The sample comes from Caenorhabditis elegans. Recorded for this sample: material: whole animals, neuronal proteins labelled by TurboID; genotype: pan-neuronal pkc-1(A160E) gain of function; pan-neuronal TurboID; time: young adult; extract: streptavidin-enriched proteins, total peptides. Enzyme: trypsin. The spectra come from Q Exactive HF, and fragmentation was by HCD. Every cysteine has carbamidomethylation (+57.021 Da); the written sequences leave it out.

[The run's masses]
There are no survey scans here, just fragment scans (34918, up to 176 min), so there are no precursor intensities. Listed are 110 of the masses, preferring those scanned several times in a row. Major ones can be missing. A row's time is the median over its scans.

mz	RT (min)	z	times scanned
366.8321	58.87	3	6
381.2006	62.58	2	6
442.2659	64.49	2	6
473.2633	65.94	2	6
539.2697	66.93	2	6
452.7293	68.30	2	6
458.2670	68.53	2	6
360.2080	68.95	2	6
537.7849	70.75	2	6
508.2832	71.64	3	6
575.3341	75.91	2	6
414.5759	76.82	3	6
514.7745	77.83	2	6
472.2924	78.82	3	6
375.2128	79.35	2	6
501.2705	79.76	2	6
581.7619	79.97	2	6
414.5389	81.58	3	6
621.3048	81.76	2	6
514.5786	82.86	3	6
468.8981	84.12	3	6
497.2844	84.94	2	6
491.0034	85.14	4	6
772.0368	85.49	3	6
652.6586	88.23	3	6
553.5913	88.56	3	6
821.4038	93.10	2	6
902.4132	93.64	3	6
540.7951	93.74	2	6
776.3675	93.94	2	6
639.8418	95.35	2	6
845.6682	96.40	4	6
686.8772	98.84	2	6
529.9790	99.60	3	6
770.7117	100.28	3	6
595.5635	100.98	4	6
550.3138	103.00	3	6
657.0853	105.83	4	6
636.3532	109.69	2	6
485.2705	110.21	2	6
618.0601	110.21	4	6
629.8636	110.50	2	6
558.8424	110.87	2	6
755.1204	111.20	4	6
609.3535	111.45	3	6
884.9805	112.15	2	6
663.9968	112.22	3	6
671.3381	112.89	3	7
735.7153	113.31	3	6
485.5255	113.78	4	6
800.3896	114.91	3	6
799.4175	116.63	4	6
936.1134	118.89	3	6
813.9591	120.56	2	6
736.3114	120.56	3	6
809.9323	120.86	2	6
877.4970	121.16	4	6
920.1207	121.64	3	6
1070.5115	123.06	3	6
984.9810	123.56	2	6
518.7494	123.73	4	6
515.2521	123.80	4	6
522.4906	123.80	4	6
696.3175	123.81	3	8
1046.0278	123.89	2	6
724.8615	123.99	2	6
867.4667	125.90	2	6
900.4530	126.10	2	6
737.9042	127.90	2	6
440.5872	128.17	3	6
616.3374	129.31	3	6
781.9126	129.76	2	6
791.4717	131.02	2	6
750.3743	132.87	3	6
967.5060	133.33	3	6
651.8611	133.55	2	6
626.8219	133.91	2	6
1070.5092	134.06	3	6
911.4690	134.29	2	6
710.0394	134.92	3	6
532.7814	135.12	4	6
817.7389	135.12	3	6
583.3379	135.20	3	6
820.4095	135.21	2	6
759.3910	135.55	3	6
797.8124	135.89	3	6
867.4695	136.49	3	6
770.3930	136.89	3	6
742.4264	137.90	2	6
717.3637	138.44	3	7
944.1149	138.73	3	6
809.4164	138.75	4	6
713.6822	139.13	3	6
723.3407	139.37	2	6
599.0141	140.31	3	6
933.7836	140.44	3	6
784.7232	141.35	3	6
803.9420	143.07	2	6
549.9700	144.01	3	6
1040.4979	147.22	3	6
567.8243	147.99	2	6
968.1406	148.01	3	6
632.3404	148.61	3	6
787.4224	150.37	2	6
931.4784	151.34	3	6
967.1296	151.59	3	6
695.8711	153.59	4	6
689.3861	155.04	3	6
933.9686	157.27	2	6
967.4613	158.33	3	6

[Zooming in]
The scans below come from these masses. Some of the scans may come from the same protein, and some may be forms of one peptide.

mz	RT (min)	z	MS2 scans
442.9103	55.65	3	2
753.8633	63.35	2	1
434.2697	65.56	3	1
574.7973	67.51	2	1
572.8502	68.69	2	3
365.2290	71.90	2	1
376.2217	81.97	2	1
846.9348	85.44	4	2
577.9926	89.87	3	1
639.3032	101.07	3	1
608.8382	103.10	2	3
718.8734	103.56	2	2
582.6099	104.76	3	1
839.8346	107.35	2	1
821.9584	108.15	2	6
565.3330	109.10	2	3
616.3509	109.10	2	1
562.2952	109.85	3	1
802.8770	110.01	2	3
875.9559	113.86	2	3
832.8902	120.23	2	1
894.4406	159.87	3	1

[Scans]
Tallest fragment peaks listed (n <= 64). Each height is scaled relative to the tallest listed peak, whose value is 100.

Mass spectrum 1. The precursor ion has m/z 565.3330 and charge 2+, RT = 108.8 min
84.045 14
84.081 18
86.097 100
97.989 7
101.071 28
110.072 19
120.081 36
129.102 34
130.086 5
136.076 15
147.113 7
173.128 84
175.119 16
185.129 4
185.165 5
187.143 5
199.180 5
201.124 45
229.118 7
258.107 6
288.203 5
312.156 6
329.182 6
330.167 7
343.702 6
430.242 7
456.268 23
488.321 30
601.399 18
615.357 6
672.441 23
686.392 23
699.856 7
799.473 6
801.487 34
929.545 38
Putative peptide: SIQEAISILR (prob. 0.99)
Fragment annotation:
175.119 → y1
288.203 → y2
488.321 → y4
601.399 → y5
672.441 → y6
801.487 → y7
929.545 → y8
201.124 → b2
329.182 → b3
456.268 → y8-H2O++
312.156 → b3-NH3
173.128 → a2
185.129 → int AI
258.107 → int QE
84.045 → imm. E-H2O
86.097 → imm. L/I
101.071 → imm. Q

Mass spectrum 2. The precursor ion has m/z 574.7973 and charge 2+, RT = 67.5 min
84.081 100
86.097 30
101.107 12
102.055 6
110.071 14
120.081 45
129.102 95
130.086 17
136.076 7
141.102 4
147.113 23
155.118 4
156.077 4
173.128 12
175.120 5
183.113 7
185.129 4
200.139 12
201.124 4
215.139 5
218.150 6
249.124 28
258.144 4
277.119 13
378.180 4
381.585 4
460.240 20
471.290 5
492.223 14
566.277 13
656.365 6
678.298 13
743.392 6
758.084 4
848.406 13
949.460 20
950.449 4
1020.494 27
Putative peptide: KATGIWNCAK (prob. 0.99)
Fragment annotation:
147.113 → y1
218.150 → y2
378.180 → y3
492.223 → y4
678.298 → y5
848.406 → y7
949.460 → y8
1020.494 → y9
200.139 → b2
471.290 → b5
129.102 → y1-H2O
130.086 → y1-NH3
201.124 → y2-NH3
183.113 → b2-NH3
101.107 → a1
566.277 → parent-NH3++
84.081 → imm. K-NH3
86.097 → imm. L/I

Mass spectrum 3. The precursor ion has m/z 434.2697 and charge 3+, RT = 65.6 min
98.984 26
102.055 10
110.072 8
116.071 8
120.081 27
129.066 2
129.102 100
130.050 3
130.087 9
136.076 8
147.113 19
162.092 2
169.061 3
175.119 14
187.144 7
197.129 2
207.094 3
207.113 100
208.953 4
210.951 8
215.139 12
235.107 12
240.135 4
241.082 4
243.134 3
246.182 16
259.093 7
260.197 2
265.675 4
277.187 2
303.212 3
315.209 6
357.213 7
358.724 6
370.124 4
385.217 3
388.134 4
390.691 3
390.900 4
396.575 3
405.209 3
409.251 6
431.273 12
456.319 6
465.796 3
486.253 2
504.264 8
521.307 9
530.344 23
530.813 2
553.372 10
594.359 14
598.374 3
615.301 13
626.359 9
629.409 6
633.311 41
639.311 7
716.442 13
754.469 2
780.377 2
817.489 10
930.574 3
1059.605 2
Putative peptide: IKELTSVVQKR (prob. 0.99)
Fragment annotation:
175.119 → y1
303.212 → y2
431.273 → y3
530.344 → y4
265.675 → y4++
629.409 → y5
315.209 → y5++
716.442 → y6
358.724 → y6++
817.489 → y7
409.251 → y7++
930.574 → y8
465.796 → y8++
1059.605 → y9
594.359 → y10++
396.575 → y10+++
521.307 → y9-H2O++
102.055 → imm. E

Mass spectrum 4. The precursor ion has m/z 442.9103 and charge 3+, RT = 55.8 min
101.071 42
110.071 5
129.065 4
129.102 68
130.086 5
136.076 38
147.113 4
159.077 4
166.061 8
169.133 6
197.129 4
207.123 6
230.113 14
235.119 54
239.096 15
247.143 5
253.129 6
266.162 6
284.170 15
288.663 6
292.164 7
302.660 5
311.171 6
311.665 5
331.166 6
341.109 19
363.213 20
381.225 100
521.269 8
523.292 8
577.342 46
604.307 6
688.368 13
Putative peptide: YKTGATQPVPHK (prob. 0.99)
Fragment annotation:
147.113 → y1
284.170 → y2
381.225 → y3
577.342 → y5
292.164 → b2
521.269 → b5
311.665 → b6++
129.102 → y1-H2O
130.086 → y1-NH3
266.162 → y2-H2O
363.213 → y3-H2O
688.368 → y6-NH3
604.307 → b6-H2O
302.660 → b6-H2O++
129.065 → int GA
159.077 → int TG
169.133 → int PV-CO
197.129 → int PV
207.123 → int PH-CO
230.113 → int TQ
235.119 → int PH
101.071 → imm. Q
110.071 → imm. H
136.076 → imm. Y

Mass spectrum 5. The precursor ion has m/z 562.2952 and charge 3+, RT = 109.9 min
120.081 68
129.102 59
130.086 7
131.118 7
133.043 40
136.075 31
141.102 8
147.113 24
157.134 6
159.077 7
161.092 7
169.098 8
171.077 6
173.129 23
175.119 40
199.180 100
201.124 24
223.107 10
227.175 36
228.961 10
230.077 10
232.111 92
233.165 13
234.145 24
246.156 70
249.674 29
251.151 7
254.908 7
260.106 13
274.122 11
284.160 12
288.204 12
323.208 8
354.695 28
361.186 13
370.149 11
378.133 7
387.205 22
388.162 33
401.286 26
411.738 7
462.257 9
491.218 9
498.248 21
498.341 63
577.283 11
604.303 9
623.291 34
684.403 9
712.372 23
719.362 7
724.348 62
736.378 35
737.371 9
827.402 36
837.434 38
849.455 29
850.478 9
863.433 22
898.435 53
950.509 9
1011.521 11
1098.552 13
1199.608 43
Putative peptide: ILCVTSLADTLHDAR (prob. 0.99)
Fragment annotation:
175.119 → y1
246.156 → y2
361.186 → y3
498.248 → y4
712.372 → y6
827.402 → y7
898.435 → y8
1011.521 → y9
1098.552 → y10
1199.608 → y11
227.175 → b2
387.205 → b3
199.180 → a2
133.043 → imm. C(cam)
Probably co-isolated: DNGKHALIIFDDLSK, charge 3, m/z 562.63; its peaks: y1 147.113, b2 230.077, y2 234.145, y4 462.257, y5 577.283, b6 623.291, y6 724.348, b7 736.378, y7 837.434, b8 849.455

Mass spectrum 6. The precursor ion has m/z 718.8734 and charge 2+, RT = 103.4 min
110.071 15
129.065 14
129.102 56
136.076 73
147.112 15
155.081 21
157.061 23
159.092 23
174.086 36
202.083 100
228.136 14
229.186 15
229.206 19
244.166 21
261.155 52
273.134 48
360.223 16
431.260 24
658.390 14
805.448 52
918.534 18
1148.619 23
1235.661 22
Putative peptide: NSSTELFNIAVNK (prob. 0.99)
Fragment annotation:
147.112 → y1
261.155 → y2
360.223 → y3
431.260 → y4
658.390 → y6
805.448 → y7
918.534 → y8
1148.619 → y10
1235.661 → y11
202.083 → b2
129.102 → y1-H2O
174.086 → a2

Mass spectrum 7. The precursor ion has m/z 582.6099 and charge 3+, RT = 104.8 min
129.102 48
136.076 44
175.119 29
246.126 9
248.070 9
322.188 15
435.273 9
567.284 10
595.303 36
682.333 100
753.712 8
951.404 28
Putative peptide: GSTFKEGDEISCIFR (prob. 0.90)
Fragment annotation:
175.119 → y1
322.188 → y2
435.273 → y3
595.303 → y4
682.333 → y5
951.404 → b9
248.070 → int SC

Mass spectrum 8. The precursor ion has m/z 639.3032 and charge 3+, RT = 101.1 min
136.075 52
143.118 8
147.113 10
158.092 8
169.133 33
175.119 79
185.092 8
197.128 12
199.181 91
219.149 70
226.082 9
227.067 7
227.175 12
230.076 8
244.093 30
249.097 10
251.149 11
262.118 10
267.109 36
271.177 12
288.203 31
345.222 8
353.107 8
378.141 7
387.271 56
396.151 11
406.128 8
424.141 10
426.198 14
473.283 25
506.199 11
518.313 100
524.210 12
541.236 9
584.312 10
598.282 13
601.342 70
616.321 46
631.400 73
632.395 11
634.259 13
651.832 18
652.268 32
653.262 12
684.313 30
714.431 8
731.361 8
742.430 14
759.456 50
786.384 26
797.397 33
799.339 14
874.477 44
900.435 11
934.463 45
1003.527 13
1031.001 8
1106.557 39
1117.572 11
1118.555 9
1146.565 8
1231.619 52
Putative peptide: EHEQQFNEDQLMVLR (prob. 0.99)
Fragment annotation:
175.119 → y1
288.203 → y2
387.271 → y3
518.313 → y4
631.400 → y5
759.456 → y6
874.477 → y7
1003.527 → y8
1117.572 → y9
267.109 → b2
396.151 → b3
524.210 → b4
652.268 → b5
799.339 → b6
158.092 → y1-NH3
271.177 → y2-NH3
251.149 → y4-NH3++
742.430 → y6-NH3
249.097 → b2-H2O
378.141 → b3-H2O
506.199 → b4-H2O
634.259 → b5-H2O
226.082 → int NE-H2O
244.093 → int NE
262.118 → int FN
Probably co-isolated: LLDNGTAPSIHLYTMNR, charge 3, m/z 639.33; its peaks: b2 227.175, y5 684.313, y6 797.397, y7 934.463, y10 1231.619

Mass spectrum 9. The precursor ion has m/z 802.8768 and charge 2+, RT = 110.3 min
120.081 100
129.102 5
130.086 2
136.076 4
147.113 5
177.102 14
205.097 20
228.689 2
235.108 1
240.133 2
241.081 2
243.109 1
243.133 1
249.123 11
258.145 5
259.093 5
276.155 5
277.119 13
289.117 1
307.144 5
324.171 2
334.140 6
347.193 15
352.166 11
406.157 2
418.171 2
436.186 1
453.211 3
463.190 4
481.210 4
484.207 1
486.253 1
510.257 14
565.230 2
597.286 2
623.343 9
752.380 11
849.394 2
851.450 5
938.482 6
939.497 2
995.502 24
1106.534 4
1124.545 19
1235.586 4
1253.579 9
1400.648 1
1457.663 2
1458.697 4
Putative peptide: FGFEEGSVELYAEK (prob. 0.99)
Fragment annotation:
147.113 → y1
276.155 → y2
347.193 → y3
510.257 → y4
623.343 → y5
752.380 → y6
851.450 → y7
938.482 → y8
995.502 → y9
1124.545 → y10
1253.579 → y11
1400.648 → y12
1457.663 → y13
205.097 → b2
352.166 → b3
481.210 → b4
129.102 → y1-H2O
130.086 → y1-NH3
258.145 → y2-H2O
1106.534 → y10-H2O
1235.586 → y11-H2O
463.190 → b4-H2O
177.102 → a2
324.171 → a3
453.211 → a4
235.108 → int YA
241.081 → int EE-H2O
243.133 → int EL
249.123 → int FE-CO
259.093 → int EE
277.119 → int FE
334.140 → int GFE
406.157 → int FEE
120.081 → imm. F
136.076 → imm. Y

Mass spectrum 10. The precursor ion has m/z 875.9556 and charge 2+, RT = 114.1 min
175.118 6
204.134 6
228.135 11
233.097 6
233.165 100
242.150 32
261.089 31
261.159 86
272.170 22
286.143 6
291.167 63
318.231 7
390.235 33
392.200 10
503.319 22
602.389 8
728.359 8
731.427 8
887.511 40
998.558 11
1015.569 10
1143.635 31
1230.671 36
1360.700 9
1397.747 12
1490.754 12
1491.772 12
Putative peptide: FIMESGAQGVEVIVSGK (prob. 0.99)
Fragment annotation:
204.134 → y2
291.167 → y3
390.235 → y4
503.319 → y5
602.389 → y6
731.427 → y7
887.511 → y9
1015.569 → y10
1143.635 → y12
1230.671 → y13
1490.754 → y15
261.159 → b2
392.200 → b3
998.558 → y10-NH3
233.165 → a2
233.097 → int ME-CO
261.089 → int ME

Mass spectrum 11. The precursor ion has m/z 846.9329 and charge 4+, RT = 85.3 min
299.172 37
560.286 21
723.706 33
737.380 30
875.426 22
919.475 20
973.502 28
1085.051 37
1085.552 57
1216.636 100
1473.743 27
Putative peptide: NALPDHVQIVEPQEEVLPKEPHSQHKEEK (prob. 0.60)
Fragment annotation:
560.286 → y9++
1473.743 → y12
737.380 → y12++
1085.051 → y18++
723.706 → y18+++
299.172 → b3
875.426 → b8
1216.636 → b11
1085.552 → y18++ 13C

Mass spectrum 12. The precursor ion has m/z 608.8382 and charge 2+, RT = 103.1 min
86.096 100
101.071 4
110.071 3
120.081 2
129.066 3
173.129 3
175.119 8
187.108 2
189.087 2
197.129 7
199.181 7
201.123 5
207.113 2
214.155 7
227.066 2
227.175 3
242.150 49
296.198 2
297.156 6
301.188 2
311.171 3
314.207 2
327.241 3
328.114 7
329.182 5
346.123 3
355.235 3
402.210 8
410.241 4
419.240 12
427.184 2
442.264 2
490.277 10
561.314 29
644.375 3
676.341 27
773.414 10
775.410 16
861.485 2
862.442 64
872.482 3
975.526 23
Putative peptide: GAIISVDAAPFR (prob. 0.99)
Fragment annotation:
175.119 → y1
419.240 → y3
490.277 → y4
561.314 → y5
676.341 → y6
775.410 → y7
862.442 → y8
975.526 → y9
129.066 → b2
242.150 → b3
355.235 → b4
442.264 → b5
402.210 → y3-NH3
101.071 → a2
214.155 → a3
327.241 → a4
173.129 → int IS-CO
187.108 → int SV
199.181 → int II-CO
201.123 → int IS
227.175 → int II
296.198 → int IIS-H2O
314.207 → int IIS
86.096 → imm. L/I
120.081 → imm. F

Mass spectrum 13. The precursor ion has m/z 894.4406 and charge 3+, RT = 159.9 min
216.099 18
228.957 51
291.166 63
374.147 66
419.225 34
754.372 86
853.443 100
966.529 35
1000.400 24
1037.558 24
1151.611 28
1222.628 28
Putative peptide: MNQIDEDATLSQLANALVTSFGASGK (prob. 0.90)
Fragment annotation:
291.166 → y3
419.225 → y5
754.372 → y8
853.443 → y9
966.529 → y10
1037.558 → y11
1151.611 → y12
1222.628 → y13
374.147 → b3
1000.400 → b9-H2O
216.099 → int SQ

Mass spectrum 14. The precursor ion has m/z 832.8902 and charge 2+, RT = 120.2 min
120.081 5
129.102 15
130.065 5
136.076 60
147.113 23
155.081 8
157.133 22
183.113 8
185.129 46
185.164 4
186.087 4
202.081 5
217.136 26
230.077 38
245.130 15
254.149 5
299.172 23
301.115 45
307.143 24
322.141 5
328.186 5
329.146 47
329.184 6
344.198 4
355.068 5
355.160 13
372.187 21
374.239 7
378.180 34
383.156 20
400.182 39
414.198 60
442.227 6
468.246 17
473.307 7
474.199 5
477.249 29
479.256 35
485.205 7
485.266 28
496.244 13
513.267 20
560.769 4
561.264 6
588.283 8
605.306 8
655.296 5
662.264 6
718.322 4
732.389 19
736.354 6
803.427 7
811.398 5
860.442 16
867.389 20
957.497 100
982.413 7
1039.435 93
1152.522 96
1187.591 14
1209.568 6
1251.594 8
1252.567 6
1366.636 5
Putative peptide: IANDVIGDMMQVACK (prob. 0.99)
Fragment annotation:
147.113 → y1
307.143 → y2
378.180 → y3
477.249 → y4
605.306 → y5
736.354 → y6
867.389 → y7
982.413 → y8
1039.435 → y9
1152.522 → y10
1251.594 → y11
185.129 → b2
299.172 → b3
414.198 → b4
513.267 → b5
129.102 → y1-H2O
588.283 → y5-NH3
496.244 → b5-NH3
157.133 → a2
186.087 → int AN
202.081 → int ND-CO
230.077 → int ND
301.115 → int AND
328.186 → int DVI
329.146 → int NDV
400.182 → int ANDV
442.227 → int NDVI
Probably co-isolated: MIDNPFVASYAVTEPGAGSDVAGVK, charge 3, m/z 832.41; its peaks: b2 245.130, y4 374.239, y5 473.307, b4 474.199, b6 718.322, y8 732.389, y9 803.427, y10 860.442, y11 957.497, y13 1187.591, b11 1209.568

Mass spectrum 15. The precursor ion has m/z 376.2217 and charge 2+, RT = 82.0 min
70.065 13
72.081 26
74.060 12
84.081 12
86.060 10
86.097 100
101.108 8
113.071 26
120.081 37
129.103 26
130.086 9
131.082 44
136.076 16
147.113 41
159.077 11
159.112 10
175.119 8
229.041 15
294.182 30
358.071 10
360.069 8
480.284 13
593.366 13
Putative peptide: GTLSVFK (prob. 0.80)
Fragment annotation:
147.113 → y1
294.182 → y2
480.284 → y4
593.366 → y5
159.077 → b2
129.103 → y1-H2O
130.086 → y1-NH3
131.082 → a2
72.081 → imm. V
74.060 → imm. T
84.081 → imm. K-NH3
86.097 → imm. L/I
101.108 → imm. K
120.081 → imm. F

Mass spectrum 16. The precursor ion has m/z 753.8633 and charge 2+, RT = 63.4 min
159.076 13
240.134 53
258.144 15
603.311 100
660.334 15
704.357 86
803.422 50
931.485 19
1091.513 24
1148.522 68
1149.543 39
Putative peptide: GTVTGCQVTPTTER (prob. 0.99)
Fragment annotation:
603.311 → y5
704.357 → y6
803.422 → y7
931.485 → y8
1091.513 → y9
1148.522 → y10
159.076 → b2
258.144 → b3
240.134 → b3-H2O

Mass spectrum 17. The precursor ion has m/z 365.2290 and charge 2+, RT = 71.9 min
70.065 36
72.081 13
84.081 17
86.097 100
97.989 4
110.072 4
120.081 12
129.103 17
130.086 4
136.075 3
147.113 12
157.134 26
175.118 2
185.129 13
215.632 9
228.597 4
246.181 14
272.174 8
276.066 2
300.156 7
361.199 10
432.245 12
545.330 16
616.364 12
Putative peptide: LAIGEVK (prob. 0.90)
Fragment annotation:
147.113 → y1
246.181 → y2
432.245 → y4
545.330 → y5
616.364 → y6
185.129 → b2
129.103 → y1-H2O
130.086 → y1-NH3
157.134 → a2
300.156 → int IGE
72.081 → imm. V
84.081 → imm. K-NH3
86.097 → imm. L/I

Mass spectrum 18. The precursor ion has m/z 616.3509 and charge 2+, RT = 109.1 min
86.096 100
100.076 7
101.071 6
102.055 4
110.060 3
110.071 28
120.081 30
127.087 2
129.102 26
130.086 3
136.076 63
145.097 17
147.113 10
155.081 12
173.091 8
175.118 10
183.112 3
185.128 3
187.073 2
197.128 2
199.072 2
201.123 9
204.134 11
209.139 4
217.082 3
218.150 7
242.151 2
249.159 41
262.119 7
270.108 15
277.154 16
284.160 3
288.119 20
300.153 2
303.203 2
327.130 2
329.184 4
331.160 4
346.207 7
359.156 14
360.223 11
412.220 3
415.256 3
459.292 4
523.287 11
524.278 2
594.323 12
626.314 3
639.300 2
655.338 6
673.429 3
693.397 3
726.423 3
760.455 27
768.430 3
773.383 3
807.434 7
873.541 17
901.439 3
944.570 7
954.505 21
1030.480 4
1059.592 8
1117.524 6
Putative peptide: ATDALSTLLQAK (prob. 0.99)
Fragment annotation:
147.113 → y1
218.150 → y2
346.207 → y3
459.292 → y4
673.429 → y6
760.455 → y7
873.541 → y8
944.570 → y9
1059.592 → y10
173.091 → b2
288.119 → b3
359.156 → b4
129.102 → y1-H2O
130.086 → y1-NH3
201.123 → y2-NH3
329.184 → y3-NH3
155.081 → b2-H2O
270.108 → b3-H2O
145.097 → a2
331.160 → a4
185.128 → int AL
187.073 → int DA
199.072 → int TD-H2O
217.082 → int TD
242.151 → int LQ
300.153 → int DAL
415.256 → int LSTL
86.096 → imm. L/I
101.071 → imm. Q

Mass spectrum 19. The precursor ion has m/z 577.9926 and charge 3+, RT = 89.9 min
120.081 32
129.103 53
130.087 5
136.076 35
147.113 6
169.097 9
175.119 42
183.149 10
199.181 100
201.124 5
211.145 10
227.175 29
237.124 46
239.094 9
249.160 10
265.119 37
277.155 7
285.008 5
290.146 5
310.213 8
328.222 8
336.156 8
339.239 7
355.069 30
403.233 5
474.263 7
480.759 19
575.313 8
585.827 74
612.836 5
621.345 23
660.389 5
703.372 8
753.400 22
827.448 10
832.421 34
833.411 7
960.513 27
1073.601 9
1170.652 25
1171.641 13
Putative peptide: LITYAPLKEQTAIDR (prob. 0.99)
Fragment annotation:
175.119 → y1
290.146 → y2
403.233 → y3
474.263 → y4
575.313 → y5
703.372 → y6
832.421 → y7
960.513 → y8
480.759 → y8++
1073.601 → y9
1170.652 → y10
585.827 → y10++
621.345 → y11++
753.400 → y13++
227.175 → b2
328.222 → b3
612.836 → y11-NH3++
310.213 → b3-H2O
199.181 → a2
169.097 → int AP
183.149 → int PL-CO
211.145 → int PL
237.124 → int TY-CO
265.119 → int TY
336.156 → int TYA
339.239 → int PLK
136.076 → imm. Y

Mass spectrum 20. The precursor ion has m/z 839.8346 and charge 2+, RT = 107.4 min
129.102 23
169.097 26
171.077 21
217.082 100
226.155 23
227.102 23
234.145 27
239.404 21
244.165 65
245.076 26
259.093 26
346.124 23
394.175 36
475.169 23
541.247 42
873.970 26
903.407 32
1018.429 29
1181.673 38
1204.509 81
Putative peptide: TDEEWDSFQFCSK (prob. 0.99)
Fragment annotation:
234.145 → y2
394.175 → y3
541.247 → y4
903.407 → y7
1018.429 → y8
1204.509 → y9
217.082 → b2
346.124 → b3
475.169 → b4
129.102 → y1-H2O
245.076 → int DE
259.093 → int EE

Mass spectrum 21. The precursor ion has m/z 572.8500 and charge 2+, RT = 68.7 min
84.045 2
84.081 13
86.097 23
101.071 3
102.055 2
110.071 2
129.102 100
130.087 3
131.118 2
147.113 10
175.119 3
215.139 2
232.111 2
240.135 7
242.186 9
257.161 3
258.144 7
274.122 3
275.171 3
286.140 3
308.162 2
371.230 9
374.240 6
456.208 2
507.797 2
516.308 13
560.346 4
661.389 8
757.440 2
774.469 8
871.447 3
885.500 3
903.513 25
Relative to scan 3, this peptide measures about 156.10 Da lighter. Moved by the same mass: scan 3's y2 to 147.113 (y1 here), y3 to 275.171 (y2 here), y4 to 374.240 (y3 here), y7 to 661.389 (y6 here), y8 to 774.469 (y7 here).
Putative peptide: IKELTSVVQK (prob. 0.99)
Fragment annotation:
147.113 → y1
275.171 → y2
374.240 → y3
661.389 → y6
774.469 → y7
903.513 → y8
516.308 → y9++
242.186 → b2
371.230 → b3
129.102 → y1-H2O
130.087 → y1-NH3
257.161 → y2-H2O
258.144 → y2-NH3
757.440 → y7-NH3
885.500 → y8-H2O
507.797 → y9-NH3++
215.139 → int LT
84.045 → imm. E-H2O
84.081 → imm. K-NH3
86.097 → imm. L/I
101.071 → imm. Q
102.055 → imm. E

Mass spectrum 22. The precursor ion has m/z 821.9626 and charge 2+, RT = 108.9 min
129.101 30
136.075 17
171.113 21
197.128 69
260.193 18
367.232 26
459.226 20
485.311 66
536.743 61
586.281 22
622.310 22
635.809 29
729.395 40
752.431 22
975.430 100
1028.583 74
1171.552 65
Putative peptide: unidentified

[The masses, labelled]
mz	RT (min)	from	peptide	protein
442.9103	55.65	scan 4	YKTGATQPVPHK	rps-8
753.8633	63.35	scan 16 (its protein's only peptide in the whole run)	GTVTGCQVTPTTER	C02C2.6 (rests on one peptide)
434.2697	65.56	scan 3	IKELTSVVQKR	rps-3
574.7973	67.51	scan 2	KATGIWNCAK	rpl-37A
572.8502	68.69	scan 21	IKELTSVVQK	rps-3
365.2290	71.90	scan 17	LAIGEVK	cope-1
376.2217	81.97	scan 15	GTLSVFK (uncertain)	C14C10.5, if the peptide is right
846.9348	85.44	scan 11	NALPDHVQIVEPQEEVLPKEPHSQHKEEK (uncertain)	rps-3, if the peptide is right
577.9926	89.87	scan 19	LITYAPLKEQTAIDR	C14C10.5
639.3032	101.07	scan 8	EHEQQFNEDQLMVLR	C14C10.5
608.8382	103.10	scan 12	GAIISVDAAPFR	rps-8
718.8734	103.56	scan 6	NSSTELFNIAVNK	C14C10.5
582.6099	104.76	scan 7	GSTFKEGDEISCIFR	F25G6.8
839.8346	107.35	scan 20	TDEEWDSFQFCSK	C14C10.5
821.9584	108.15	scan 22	unassigned	-
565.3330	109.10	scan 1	SIQEAISILR	C14C10.5
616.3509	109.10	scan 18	ATDALSTLLQAK	C14C10.5
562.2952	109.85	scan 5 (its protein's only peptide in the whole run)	ILCVTSLADTLHDAR	Trifunctional purine biosynthetic protein adenosine-3 (Q20143) (rests on one peptide)
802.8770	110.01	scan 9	FGFEEGSVELYAEK	rps-3
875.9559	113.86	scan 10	FIMESGAQGVEVIVSGK	rps-3
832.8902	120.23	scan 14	IANDVIGDMMQVACK	C14C10.5
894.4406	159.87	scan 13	MNQIDEDATLSQLANALVTSFGASGK	cope-1

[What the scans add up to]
- Scans 1, 6, 8, 14, 18, 19 and 20: 7 peptides of Proteasome activator complex subunit 4 (C14C10.5, Q17971). These scans cover residues 646-658, 672-686, 940-949, 1312-1324, 1336-1350, 1788-1799 and 1884-1898 of its 1908 residues. Scan 15 may belong here too.
- Scans 3, 9, 10 and 21: 4 peptides of Small ribosomal subunit protein uS3 (rps-3, P48152). These scans cover residues 68-92 and 127-143 of its 247 residues. Scan 11 may belong here too.
- Scans 4 and 12: 2 peptides of Small ribosomal subunit protein eS8 (rps-8, P48156). These scans cover residues 12-23 and 99-110 of its 208 residues.
- Scans 13 and 17: 2 peptides of Coatomer subunit epsilon (cope-1, O62246). These scans cover residues 150-156 and 158-183 of its 292 residues.